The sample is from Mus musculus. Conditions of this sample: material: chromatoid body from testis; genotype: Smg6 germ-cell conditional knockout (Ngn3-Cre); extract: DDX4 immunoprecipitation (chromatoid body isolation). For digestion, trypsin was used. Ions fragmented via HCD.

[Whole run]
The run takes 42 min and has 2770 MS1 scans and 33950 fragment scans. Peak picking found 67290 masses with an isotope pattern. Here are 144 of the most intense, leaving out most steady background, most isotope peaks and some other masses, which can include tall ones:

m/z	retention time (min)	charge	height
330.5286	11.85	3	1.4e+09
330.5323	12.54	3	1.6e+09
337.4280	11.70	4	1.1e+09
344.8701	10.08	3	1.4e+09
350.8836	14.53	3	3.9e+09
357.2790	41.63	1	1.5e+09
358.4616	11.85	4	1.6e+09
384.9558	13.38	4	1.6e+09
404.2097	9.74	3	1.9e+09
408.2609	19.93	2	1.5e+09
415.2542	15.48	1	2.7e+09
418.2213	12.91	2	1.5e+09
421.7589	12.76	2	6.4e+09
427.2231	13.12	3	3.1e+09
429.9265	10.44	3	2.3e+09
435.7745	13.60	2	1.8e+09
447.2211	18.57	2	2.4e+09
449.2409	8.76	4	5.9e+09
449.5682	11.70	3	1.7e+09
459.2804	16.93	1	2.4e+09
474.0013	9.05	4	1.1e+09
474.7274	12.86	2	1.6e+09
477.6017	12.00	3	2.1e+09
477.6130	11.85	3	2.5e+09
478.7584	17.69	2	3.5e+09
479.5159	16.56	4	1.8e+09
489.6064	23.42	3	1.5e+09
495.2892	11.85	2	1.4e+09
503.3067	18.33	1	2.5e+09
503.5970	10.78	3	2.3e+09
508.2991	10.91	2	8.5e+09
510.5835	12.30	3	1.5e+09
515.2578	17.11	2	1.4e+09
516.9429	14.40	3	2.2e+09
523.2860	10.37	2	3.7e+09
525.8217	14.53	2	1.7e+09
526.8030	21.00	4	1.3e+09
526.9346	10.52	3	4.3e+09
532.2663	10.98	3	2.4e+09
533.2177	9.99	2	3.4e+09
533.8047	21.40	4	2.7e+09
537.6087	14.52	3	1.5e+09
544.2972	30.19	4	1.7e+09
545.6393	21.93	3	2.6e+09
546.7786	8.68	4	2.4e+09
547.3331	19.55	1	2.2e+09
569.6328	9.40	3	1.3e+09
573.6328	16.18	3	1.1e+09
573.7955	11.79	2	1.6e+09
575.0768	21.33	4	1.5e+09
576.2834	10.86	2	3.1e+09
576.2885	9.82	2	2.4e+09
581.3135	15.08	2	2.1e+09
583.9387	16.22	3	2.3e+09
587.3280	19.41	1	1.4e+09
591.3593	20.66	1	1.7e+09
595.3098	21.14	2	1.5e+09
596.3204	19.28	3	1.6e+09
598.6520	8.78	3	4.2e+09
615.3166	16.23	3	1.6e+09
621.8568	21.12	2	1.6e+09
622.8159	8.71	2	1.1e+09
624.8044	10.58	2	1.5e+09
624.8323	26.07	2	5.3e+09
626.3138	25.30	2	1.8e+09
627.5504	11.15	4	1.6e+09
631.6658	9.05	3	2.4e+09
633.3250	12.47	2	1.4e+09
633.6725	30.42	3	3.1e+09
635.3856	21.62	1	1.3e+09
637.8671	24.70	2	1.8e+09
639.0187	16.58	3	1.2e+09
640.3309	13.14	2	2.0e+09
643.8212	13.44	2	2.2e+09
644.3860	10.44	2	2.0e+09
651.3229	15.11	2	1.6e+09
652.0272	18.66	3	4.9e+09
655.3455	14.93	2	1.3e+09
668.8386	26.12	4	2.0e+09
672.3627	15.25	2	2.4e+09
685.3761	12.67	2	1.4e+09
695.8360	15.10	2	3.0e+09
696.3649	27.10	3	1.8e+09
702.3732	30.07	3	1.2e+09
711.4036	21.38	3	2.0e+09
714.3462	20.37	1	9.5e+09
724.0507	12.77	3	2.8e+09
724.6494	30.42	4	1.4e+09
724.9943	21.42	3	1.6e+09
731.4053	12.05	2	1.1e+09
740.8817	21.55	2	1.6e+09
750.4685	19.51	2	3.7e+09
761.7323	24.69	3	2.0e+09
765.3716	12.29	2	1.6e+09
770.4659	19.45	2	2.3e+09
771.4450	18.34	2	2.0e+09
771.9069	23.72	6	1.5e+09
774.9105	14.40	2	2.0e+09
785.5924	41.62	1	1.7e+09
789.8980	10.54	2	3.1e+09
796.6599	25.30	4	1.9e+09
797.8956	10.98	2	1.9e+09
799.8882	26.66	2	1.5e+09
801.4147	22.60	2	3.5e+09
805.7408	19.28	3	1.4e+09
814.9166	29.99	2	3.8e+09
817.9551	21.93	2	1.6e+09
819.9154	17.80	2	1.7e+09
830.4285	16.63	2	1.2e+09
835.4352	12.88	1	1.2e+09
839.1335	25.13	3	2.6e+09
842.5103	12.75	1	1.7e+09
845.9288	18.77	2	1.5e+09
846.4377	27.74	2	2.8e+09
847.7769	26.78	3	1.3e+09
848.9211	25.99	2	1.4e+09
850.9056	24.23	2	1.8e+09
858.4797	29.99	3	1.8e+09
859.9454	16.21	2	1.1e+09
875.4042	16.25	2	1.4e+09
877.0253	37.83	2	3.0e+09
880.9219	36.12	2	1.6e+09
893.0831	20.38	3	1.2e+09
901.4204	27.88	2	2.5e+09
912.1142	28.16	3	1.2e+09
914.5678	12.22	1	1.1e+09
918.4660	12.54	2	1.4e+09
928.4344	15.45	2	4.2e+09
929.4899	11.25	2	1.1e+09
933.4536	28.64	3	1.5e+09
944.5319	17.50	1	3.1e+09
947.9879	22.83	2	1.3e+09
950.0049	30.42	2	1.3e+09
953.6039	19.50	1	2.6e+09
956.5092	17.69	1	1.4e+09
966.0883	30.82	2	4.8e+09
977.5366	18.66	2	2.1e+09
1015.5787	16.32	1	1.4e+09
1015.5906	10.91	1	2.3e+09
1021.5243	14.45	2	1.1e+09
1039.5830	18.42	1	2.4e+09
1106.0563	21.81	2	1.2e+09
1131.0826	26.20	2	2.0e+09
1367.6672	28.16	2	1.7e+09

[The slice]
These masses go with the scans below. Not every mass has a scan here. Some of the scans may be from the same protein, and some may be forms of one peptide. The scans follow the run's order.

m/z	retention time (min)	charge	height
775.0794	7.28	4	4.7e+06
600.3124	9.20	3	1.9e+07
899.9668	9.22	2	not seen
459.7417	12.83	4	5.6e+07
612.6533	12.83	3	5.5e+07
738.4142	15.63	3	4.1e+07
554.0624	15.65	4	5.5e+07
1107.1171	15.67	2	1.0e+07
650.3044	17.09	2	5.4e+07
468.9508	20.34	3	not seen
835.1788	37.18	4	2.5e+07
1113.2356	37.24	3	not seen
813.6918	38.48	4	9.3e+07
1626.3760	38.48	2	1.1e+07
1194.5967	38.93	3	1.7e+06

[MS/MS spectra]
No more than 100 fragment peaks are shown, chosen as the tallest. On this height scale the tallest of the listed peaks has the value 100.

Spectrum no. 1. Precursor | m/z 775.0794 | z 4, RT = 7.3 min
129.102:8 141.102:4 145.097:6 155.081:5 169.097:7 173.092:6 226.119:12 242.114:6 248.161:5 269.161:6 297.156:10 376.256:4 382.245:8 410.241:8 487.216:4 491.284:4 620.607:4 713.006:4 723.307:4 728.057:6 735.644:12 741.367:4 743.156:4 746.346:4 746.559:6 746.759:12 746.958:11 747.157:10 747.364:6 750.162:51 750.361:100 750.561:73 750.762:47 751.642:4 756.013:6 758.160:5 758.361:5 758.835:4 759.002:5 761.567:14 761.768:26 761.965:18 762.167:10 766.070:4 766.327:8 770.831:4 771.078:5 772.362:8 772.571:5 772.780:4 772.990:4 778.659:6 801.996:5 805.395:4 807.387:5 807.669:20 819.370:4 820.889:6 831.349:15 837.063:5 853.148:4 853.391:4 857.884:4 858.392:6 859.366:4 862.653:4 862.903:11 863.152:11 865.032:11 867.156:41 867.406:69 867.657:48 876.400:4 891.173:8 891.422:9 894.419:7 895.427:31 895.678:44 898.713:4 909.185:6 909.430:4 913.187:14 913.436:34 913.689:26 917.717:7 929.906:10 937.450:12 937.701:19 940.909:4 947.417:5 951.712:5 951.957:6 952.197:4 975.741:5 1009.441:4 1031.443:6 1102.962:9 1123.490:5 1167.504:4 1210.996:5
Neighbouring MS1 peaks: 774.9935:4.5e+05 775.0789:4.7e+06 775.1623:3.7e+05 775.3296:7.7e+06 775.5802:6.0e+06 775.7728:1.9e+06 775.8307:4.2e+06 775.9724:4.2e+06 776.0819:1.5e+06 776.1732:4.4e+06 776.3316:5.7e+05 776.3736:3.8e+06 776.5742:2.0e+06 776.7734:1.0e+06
Matched peaks: 807.669 [y25^3] | 831.349 [y26^3] | 735.644 [y23^3] | 865.032 [y27^3] | 929.906 [y19^2] | 1102.962 [y23^2] | 917.717 [y29^3] | 778.659 [y24^3] | 173.092 [b2] | 242.114 [b3-H2O] | 858.392 [y17^2+i] | 145.097 [a2] | 975.741 [y31^3] | 1210.996 [y25^2] | 771.078 [precursor-NH3^4+i] | 155.081 [b2-H2O] | 898.713 [y28^3] | 770.831 [precursor-NH3^4] | 857.884 [y17^2] | 487.216 [b6-H2O]
ID: ATSSGTTASEGSSDGSGNHNEGSTGREGTGEGR
P(correct): 90%
Source protein: Trinucleotide repeat-containing gene 6C protein (Tnrc6c, Q3UHC0)

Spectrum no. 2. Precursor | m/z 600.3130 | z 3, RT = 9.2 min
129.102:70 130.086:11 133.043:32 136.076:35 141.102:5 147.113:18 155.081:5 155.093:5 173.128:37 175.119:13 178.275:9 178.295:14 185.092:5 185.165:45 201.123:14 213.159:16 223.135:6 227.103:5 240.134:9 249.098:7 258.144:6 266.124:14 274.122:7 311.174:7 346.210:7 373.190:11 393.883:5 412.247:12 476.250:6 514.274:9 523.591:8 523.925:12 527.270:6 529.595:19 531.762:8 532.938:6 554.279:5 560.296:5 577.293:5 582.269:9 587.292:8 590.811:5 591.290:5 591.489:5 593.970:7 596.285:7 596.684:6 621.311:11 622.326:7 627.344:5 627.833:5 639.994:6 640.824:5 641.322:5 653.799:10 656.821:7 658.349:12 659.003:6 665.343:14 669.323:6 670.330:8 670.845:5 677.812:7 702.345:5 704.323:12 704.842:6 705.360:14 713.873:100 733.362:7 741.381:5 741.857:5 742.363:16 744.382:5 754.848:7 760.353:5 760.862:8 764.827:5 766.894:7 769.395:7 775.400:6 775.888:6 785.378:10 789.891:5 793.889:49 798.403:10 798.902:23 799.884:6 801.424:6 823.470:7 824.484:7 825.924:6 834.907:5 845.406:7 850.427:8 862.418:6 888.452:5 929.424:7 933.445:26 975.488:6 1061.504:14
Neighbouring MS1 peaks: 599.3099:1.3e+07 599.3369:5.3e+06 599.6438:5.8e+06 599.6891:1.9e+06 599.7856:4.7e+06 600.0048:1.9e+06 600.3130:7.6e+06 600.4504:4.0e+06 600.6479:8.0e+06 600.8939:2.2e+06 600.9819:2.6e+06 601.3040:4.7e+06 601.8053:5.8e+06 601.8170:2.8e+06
Matched peaks: 713.873 [y13^2] | 129.102 [y1-H2O] | 793.889 [y14^2] | 185.165 [a2] | 133.043 [imm. C(cam)] | 529.595 [y14^3] | 147.113 [y1] | 213.159 [b2] | 705.360 [y13-NH3^2] | 665.343 [y12^2] | 658.349 [y6] | 130.086 [y1-NH3] | 373.190 [b3] | 785.378 [y14-NH3^2] | 850.427 [y15^2] | 670.330 [int(PSNSQR)] | 346.210 [y3] | 476.250 [y13^3] | 258.144 [y2-NH3] | 641.322 [y6-NH3]
ID: VLC[+57.0215]PSNSQRVPSQAQK
P(correct): 90%
Source protein: Aurora kinase A (Aurka, P97477)

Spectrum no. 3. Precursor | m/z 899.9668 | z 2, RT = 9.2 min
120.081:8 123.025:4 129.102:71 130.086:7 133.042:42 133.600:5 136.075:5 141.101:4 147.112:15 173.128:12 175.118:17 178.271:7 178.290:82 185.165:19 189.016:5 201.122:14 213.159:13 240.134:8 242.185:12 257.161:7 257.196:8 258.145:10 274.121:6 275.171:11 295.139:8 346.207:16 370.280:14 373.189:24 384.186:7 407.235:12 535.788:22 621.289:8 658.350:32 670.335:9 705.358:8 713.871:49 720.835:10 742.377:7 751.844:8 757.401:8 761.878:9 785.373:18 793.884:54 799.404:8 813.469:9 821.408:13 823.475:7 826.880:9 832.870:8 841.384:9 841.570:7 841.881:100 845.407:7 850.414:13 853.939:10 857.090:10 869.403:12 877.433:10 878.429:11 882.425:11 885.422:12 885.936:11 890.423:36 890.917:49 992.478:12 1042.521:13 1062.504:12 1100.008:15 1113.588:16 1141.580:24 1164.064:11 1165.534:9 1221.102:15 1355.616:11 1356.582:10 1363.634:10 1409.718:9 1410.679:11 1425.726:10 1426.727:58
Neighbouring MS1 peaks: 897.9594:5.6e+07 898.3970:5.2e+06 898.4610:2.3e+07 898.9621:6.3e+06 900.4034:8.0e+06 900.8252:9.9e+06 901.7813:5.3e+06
The same neutral mass as scan 2, in a different charge state and at about the same time. Recurring here: scan 2's b2, b3, y1, y3, y6, y13^2 and y14^2.
Matched peaks: 129.102 [y1-H2O] | 1426.727 [y13] | 793.884 [y14^2] | 713.871 [y13^2] | 133.042 [imm. C(cam)] | 658.350 [y6] | 1141.580 [b10] | 373.189 [b3] | 185.165 [a2] | 785.373 [y14-NH3^2] | 346.207 [y3] | 147.112 [y1] | 213.159 [b2] | 275.171 [y2] | 258.145 [y2-NH3] | 1409.718 [y13-NH3] | 705.358 [y13-NH3^2] | 257.161 [y2-H2O] | 384.186 [int(PSQA)] | 130.086 [y1-NH3]
ID: VLC[+57.0215]PSNSQRVPSQAQK
P(correct): 90%
Source protein: Aurora kinase A (Aurka, P97477)

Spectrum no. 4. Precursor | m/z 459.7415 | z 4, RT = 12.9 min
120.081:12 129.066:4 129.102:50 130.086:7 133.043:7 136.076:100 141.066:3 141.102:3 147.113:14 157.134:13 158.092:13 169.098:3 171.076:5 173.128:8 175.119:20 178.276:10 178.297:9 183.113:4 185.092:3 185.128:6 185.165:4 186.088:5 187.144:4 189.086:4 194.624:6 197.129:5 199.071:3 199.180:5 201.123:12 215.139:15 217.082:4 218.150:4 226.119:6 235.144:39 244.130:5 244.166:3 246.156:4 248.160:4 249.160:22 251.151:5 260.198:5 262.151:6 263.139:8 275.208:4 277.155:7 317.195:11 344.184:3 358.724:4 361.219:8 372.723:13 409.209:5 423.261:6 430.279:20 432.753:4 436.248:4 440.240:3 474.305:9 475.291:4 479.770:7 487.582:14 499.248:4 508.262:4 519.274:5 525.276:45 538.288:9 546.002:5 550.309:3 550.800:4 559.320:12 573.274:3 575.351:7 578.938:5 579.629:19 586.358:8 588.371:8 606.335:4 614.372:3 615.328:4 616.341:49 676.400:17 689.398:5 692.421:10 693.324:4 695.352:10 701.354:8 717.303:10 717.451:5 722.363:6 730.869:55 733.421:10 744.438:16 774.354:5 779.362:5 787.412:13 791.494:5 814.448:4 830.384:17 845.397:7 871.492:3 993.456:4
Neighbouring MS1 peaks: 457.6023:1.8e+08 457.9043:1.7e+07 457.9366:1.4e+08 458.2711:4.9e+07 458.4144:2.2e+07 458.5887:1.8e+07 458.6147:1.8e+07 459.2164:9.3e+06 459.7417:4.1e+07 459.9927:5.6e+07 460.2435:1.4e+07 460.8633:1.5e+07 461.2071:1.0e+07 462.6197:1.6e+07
Matched peaks: 136.076 [imm. Y] | 730.869 [y13^2] | 616.341 [y6] | 525.276 [y14^3] | 235.144 [a2] | 249.160 [int(YL-CO)] | 175.119 [y1] | 430.279 [y4] | 579.629 [y15^3] | 744.438 [y7] | 487.582 [y13^3] | 372.723 [y7^2] | 787.412 [y14^2] | 157.134 [int(LA-CO)] | 158.092 [y1-NH3] | 559.320 [y5] | 317.195 [y3] | 695.352 [y12^2] | 263.139 [b2] | 133.043 [imm. C(cam)] | 277.155 [int(YL)] | 479.770 [y9^2] | 185.128 [int(LA)] | 244.130 [int(DK)] | 246.156 [y2] | 606.335 [y11-H2O^2]
ID: VYLAC[+57.0215]RDVDKGELAAR
P(correct): 99%
Source protein: Retinol dehydrogenase 11 (Rdh11, Q9QYF1)

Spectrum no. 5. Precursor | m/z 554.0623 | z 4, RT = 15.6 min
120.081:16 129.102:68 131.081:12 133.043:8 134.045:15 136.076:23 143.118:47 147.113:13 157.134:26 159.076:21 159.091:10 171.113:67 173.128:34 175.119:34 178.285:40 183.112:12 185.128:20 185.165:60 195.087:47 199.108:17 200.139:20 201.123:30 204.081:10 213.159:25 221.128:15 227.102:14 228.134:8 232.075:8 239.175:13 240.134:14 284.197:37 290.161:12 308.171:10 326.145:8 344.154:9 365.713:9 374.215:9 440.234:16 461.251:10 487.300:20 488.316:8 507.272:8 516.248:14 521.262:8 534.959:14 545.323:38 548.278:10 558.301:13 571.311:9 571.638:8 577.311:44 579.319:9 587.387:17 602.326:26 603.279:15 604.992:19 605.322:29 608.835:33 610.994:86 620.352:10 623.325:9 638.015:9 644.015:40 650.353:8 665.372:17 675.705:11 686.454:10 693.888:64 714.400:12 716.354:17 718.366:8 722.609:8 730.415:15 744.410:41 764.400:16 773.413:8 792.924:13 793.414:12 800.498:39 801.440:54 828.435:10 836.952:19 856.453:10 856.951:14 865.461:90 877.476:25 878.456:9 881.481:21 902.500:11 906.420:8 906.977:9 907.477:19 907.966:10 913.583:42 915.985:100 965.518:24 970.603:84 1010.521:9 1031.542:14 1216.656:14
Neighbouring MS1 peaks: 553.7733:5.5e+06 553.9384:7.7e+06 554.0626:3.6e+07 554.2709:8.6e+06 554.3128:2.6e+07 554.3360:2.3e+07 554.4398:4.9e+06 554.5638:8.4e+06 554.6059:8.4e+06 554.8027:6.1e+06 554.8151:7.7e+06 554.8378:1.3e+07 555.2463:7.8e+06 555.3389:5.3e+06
Matched peaks: 915.985 [y18^2] | 865.461 [y17^2] | 610.994 [y18^3] | 171.113 [b2] | 693.888 [y13^2] | 185.165 [int(IV-CO)] | 801.440 [y15^2] | 143.118 [a2] | 577.311 [y17^3] | 744.410 [y14^2] | 644.015 [y19^3] | 284.197 [b3] | 173.128 [int(VT-CO)] | 175.119 [y1] | 608.835 [y11^2] | 201.123 [int(VT)] | 602.326 [y5] | 157.134 [int(AI-CO)] | 213.159 [int(IV)] | 965.518 [y19^2] | 159.076 [int(TG)] | 487.300 [y4] | 185.128 [int(AI)] | 200.139 [int(AK)] | 907.477 [y18-NH3^2] | 836.952 [y16^2] | 665.372 [y12^2] | 730.415 [y6] | 856.951 [y17-NH3^2] | 1031.542 [y9] | 1216.656 [y11] | 558.301 [y16^3] | 792.924 [y15-NH3^2] | 131.081 [int(TG-CO)] | 183.112 [int(VT-H2O)] | 902.500 [y8] | 828.435 [y16-NH3^2] | 856.453 [y17-H2O^2] | 374.215 [y3] | 365.713 [y6^2] | 571.311 [y10-H2O^2] | 344.154 [int(TGAN)] | 906.977 [y18-H2O^2] | 507.272 [y9-H2O^2] | 228.134 [int(GIG)]
ID: VAIVTGANTGIGKETAKDLAQR
P(correct): 99%
Source protein: Retinol dehydrogenase 11 (Rdh11, Q9QYF1)

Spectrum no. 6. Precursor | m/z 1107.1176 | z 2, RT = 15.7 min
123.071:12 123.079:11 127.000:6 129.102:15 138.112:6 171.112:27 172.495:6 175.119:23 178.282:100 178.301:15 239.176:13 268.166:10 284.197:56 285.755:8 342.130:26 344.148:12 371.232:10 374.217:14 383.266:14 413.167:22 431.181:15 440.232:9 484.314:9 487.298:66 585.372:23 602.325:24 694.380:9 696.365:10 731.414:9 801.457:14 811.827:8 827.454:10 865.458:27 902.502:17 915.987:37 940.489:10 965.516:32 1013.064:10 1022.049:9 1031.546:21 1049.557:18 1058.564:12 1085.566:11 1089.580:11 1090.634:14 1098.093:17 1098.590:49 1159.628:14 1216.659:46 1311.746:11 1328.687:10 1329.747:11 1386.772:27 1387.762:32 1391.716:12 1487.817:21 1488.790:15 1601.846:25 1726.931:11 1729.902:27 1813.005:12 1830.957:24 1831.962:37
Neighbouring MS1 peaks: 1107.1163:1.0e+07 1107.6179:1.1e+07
Same neutral mass as scan 5, in a different charge state and at about the same time. The peaks in common include that scan's y4, y5, y8, y9, y11, y17^2, y18^2 and y19^2.
Matched peaks: 487.298 [y4] | 284.197 [b3] | 1098.590 [precursor-NH3^2] | 1216.659 [y11] | 915.987 [y18^2] | 1831.962 [y18+i] | 965.516 [y19^2] | 865.458 [y17^2] | 1386.772 [y13] | 1729.902 [y17] | 171.112 [b2] | 1601.846 [y15] | 1830.957 [y18] | 602.325 [y5] | 175.119 [y1] | 1487.817 [y14] | 1031.546 [y9] | 1098.093 [precursor-H2O^2] | 902.502 [y8] | 801.457 [y7] | 1159.628 [y10] | 374.217 [y3] | 383.266 [b4] | 1329.747 [y12] | 1311.746 [b14] | 1726.931 [b18] | 1013.064 [y20-H2O^2] | 827.454 [b9] | 1022.049 [y20^2] | 484.314 [b5]
ID: VAIVTGANTGIGKETAKDLAQR
P(correct): 99%
Source protein: Retinol dehydrogenase 11 (Rdh11, Q9QYF1)

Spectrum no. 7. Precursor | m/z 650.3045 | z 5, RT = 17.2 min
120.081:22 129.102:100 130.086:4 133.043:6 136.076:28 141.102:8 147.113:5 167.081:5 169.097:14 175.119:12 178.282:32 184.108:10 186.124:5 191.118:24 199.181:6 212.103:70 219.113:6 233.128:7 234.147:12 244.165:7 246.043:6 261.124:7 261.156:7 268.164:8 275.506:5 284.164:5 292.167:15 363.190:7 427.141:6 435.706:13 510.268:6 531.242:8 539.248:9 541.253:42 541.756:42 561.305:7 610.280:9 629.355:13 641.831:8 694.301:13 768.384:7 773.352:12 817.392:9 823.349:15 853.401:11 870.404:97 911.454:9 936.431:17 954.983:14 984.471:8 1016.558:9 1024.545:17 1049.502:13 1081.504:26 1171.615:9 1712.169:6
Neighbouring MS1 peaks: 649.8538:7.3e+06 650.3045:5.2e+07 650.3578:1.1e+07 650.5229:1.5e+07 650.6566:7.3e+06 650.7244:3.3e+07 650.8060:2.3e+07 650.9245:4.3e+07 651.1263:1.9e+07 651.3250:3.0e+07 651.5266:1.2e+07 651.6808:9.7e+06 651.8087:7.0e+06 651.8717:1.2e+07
Matched peaks: no assignments
ID: none found

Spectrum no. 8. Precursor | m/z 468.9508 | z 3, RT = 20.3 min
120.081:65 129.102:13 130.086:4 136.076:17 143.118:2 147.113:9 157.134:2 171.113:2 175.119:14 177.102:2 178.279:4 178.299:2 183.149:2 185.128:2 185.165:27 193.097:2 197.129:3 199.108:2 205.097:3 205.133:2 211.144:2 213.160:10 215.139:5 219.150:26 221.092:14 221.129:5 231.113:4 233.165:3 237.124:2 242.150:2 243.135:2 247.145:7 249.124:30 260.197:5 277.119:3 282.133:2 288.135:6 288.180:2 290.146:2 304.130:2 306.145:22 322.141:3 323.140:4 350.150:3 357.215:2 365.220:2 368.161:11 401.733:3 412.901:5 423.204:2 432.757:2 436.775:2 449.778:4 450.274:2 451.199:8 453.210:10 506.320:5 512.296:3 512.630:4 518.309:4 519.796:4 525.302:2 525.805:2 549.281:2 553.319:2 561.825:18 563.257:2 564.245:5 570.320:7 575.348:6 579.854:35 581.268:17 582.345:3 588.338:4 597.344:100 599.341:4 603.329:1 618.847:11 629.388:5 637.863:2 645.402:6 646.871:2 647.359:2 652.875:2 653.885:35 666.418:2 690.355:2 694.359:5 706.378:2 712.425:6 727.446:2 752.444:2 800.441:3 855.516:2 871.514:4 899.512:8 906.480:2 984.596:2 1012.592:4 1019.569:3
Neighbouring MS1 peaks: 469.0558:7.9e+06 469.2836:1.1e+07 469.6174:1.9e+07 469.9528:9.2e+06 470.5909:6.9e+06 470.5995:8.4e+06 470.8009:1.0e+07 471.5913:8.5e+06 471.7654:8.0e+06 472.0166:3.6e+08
Matched peaks: 120.081 [imm. F] | 579.854 [y11^2] | 219.150 [a2] | 129.102 [y1-H2O] | 147.113 [y1] | 247.145 [b2] | 506.320 [y10^2] | 629.388 [y12^2] | 260.197 [y2] | 449.778 [y9^2] | 130.086 [y1-NH3] | 525.302 [int(PTGGVL)]
ID: FVFLARPTGGVLK
P(correct): 99%
Source protein: 8-oxo-dGDP phosphatase NUDT18 (Nudt18, Q3U2V3)

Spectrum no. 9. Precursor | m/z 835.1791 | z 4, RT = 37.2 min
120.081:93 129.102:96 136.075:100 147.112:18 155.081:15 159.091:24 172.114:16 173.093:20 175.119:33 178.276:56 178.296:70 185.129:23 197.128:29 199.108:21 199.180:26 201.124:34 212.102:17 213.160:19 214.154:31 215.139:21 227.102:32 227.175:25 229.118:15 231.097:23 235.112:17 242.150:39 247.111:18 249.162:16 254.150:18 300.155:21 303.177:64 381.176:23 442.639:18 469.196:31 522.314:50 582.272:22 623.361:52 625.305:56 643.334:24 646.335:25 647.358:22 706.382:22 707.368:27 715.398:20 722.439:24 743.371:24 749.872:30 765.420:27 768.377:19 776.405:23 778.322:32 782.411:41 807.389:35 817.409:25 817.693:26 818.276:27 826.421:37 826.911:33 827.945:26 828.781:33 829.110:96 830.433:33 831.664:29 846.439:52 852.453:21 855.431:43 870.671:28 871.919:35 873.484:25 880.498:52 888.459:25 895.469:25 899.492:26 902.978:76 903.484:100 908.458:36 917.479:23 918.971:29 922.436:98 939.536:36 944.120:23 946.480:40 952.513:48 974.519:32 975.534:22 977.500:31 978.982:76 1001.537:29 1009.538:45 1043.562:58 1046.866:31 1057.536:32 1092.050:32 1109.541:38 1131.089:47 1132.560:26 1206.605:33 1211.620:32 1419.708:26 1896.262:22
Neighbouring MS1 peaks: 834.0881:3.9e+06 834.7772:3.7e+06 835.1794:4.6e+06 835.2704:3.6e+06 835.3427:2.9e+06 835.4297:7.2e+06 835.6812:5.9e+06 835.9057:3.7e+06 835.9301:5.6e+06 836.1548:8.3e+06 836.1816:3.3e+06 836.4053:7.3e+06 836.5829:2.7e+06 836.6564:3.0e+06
Matched peaks: 136.075 [imm. Y] | 120.081 [imm. F] | 303.177 [y5-H2O^2] | 1043.562 [y9] | 623.361 [y5] | 880.498 [y8] | 522.314 [y4] | 826.421 [y14^2] | 175.119 [y1] | 1206.605 [y10] | 1057.536 [b20-H2O^2] | 1001.537 [b9] | 707.368 [b13-H2O^2] | 888.459 [b8] | 817.409 [y22^3] | 646.335 [b6] | 643.334 [b12-NH3^2] | 722.439 [y6] | 743.371 [b14-NH3^2]
ID: GKNQAFLELATEEAAITMVNYYSAVTPHLR
P(correct): 90%
Source protein: Polypyrimidine tract-binding protein 2 (Ptbp2, Q91Z31)

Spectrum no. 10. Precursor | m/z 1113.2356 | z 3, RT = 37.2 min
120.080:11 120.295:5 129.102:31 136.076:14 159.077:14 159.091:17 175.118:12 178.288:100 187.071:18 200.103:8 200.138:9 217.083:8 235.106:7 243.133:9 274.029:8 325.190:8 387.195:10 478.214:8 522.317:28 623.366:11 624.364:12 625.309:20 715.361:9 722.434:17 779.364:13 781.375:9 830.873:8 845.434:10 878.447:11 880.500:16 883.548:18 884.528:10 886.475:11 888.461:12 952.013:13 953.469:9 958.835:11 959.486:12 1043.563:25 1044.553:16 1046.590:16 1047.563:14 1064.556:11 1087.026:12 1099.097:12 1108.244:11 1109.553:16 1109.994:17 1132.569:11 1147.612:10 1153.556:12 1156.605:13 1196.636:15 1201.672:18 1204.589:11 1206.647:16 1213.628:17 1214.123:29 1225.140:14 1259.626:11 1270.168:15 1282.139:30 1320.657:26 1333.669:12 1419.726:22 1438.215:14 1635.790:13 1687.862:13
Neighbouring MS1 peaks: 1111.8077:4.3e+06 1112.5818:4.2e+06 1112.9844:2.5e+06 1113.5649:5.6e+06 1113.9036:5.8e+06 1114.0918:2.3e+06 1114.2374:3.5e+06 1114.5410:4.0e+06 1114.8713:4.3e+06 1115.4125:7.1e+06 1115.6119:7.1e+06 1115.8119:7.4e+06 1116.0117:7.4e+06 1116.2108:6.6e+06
Same neutral mass as scan 9, at another charge and at about the same time. The peaks in common include that scan's b8, y1, y4, y5, y6, y8 and y9.
Matched peaks: 522.317 [y4] | 1320.657 [y11] | 1043.563 [y9] | 1419.726 [y12] | 722.434 [y6] | 1206.647 [y10] | 880.500 [y8] | 136.076 [imm. Y] | 1156.605 [b11-NH3] | 175.118 [y1] | 888.461 [b8] | 120.080 [imm. F] | 623.366 [y5]
ID: GKNQAFLELATEEAAITMVNYYSAVTPHLR
P(correct): 90%
Source protein: Polypyrimidine tract-binding protein 2 (Ptbp2, Q91Z31)

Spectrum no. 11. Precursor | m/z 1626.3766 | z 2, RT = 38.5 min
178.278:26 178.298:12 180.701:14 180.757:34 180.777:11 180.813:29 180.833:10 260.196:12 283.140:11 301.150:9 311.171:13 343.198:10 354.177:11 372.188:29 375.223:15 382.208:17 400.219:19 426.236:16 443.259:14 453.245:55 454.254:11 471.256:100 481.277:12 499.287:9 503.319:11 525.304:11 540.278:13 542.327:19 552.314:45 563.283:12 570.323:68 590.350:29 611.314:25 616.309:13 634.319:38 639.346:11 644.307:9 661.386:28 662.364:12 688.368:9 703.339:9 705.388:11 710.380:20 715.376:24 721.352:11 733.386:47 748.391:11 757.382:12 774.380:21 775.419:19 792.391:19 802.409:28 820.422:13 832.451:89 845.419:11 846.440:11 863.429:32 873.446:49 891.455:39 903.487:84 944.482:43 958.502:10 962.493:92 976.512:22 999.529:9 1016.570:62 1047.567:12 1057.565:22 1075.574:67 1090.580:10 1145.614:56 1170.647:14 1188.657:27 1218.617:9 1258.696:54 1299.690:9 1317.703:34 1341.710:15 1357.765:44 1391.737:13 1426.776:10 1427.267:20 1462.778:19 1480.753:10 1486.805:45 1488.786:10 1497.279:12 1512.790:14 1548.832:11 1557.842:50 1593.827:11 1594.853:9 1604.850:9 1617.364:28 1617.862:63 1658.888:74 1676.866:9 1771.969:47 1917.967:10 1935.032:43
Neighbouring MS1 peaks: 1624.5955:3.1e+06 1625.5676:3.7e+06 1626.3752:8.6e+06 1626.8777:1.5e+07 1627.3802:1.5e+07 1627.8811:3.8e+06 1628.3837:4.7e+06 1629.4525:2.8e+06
Matched peaks: 471.256 [b6] | 962.493 [b11] | 832.451 [y8] | 903.487 [y9] | 1658.888 [y16] | 570.323 [b7] | 1075.574 [b12] | 1617.862 [precursor-NH3^2] | 1016.570 [y10] | 1145.614 [y11] | 453.245 [b6-H2O] | 1258.696 [y12] | 1557.842 [y15] | 873.446 [b10-H2O] | 1771.969 [y17] | 733.386 [b8] | 552.314 [b7-H2O] | 1486.805 [y14] | 1357.765 [y13] | 944.482 [b11-H2O] | 1935.032 [y18] | 891.455 [b10] | 1317.703 [b14] | 590.350 [y5] | 661.386 [y6] | 802.409 [b9-H2O] | 1617.364 [precursor-H2O^2] | 1188.657 [b13] | 715.376 [b8-H2O] | 1057.565 [b12-H2O] | 1427.267 [y27^2+i] | 542.327 [a7] | 400.219 [b5] | 382.208 [b5-H2O] | 1341.710 [y25^2] | 375.223 [y3] | 1170.647 [b13-H2O] | 443.259 [a6] | 820.422 [b9] | 311.171 [b4-H2O] | 260.196 [y2] | 705.388 [a8] | 503.319 [y4] | 343.198 [int(TAAV)] | 1480.753 [b15] | 1426.776 [y27^2] | 1299.690 [b14-H2O] | 301.150 [int(GATA)]
ID: VGATAAVYSAAILEYLTAEVLELAGNASKDLK
P(correct): 98%
Source protein: Histone H2A.Z (H2az1, P0C0S6) (or a close relative)

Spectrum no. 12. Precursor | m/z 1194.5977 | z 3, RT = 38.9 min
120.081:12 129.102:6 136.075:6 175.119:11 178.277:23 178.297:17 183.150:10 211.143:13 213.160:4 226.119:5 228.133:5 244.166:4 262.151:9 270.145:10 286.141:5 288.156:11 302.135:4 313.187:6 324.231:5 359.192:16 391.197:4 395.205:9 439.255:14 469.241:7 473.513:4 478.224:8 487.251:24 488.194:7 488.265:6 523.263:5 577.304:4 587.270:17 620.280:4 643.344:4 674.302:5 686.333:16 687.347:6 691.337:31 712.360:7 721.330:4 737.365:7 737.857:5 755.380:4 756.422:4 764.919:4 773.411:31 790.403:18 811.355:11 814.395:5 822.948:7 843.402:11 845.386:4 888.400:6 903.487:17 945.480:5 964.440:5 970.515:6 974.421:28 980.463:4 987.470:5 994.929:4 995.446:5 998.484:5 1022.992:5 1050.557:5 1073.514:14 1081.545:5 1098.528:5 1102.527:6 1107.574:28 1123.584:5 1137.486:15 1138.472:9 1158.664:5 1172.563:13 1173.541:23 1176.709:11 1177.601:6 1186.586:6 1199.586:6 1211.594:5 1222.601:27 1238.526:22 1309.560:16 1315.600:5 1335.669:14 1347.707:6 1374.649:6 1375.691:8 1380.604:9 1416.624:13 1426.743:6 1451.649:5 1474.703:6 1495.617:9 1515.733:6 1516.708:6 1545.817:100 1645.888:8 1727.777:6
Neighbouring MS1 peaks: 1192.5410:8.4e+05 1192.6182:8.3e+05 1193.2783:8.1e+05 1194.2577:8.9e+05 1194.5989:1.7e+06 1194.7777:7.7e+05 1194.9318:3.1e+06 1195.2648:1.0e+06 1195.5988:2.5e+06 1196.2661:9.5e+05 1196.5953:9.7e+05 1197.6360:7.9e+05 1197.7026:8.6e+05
Matched peaks: 1545.817 [y14] | 691.337 [y6] | 773.411 [y14^2] | 1107.574 [y10] | 1222.601 [y11] | 487.251 [b5] | 790.403 [y7] | 587.270 [int(PQMMV)] | 903.487 [y8] | 686.333 [int(PQMMVV)] | 359.192 [b4] | 1073.514 [b10] | 1335.669 [y12] | 439.255 [int(PLLD)] | 1172.563 [b11] | 211.143 [int(PL)] | 120.081 [imm. F] | 175.119 [y1] | 843.402 [b8] | 288.156 [b3] | 183.150 [int(PL-CO)] | 270.145 [b3-H2O] | 262.151 [y2] | 478.224 [y4] | 712.360 [b7] | 469.241 [b5-H2O] | 822.948 [y15^2] | 313.187 [int(LAQ)] | 1374.649 [b13] | 1050.557 [y9] | 286.141 [int(DVA)] | 226.119 [int(QP)] | 674.302 [y6-NH3] | 391.197 [y3] | 302.135 [int(VSD)] | 577.304 [y5] | 213.160 [int(LV)] | 643.344 [int(PLLDGF)]
ID: SSLAQPQMMVVSDVADMFVPLLDGFLVNVSESR
P(correct): 99%
Source protein: SEC24 homolog C, COPII coat complex component (Sec24c, G3X972)

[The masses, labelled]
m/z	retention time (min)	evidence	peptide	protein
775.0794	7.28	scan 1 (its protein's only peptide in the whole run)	ATSSGTTASEGSSDGSGNHNEGSTGREGTGEGR	Tnrc6c (rests on one peptide)
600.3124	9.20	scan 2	VLC[+57.0215]PSNSQRVPSQAQK	Aurka
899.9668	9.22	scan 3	VLC[+57.0215]PSNSQRVPSQAQK	Aurka
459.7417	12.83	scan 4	VYLAC[+57.0215]RDVDKGELAAR	Rdh11
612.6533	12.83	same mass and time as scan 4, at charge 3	VYLAC[+57.0215]RDVDKGELAAR	Rdh11
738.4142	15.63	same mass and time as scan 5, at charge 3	VAIVTGANTGIGKETAKDLAQR	Rdh11
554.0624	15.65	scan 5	VAIVTGANTGIGKETAKDLAQR	Rdh11
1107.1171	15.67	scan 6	VAIVTGANTGIGKETAKDLAQR	Rdh11
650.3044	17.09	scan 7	unknown	-
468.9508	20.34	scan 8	FVFLARPTGGVLK	Nudt18
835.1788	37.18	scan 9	GKNQAFLELATEEAAITMVNYYSAVTPHLR	Ptbp2
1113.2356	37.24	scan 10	GKNQAFLELATEEAAITMVNYYSAVTPHLR	Ptbp2
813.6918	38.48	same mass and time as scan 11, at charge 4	VGATAAVYSAAILEYLTAEVLELAGNASKDLK	H2az1 (or a close relative)
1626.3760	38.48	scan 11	VGATAAVYSAAILEYLTAEVLELAGNASKDLK	H2az1 (or a close relative)
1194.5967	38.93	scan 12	SSLAQPQMMVVSDVADMFVPLLDGFLVNVSESR	Sec24c

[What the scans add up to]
- Scans 4, 5 and 6: 2 peptides of Retinol dehydrogenase 11 (Rdh11, Q9QYF1). These scans cover residues 40-61 and 65-80 of its 316 residues.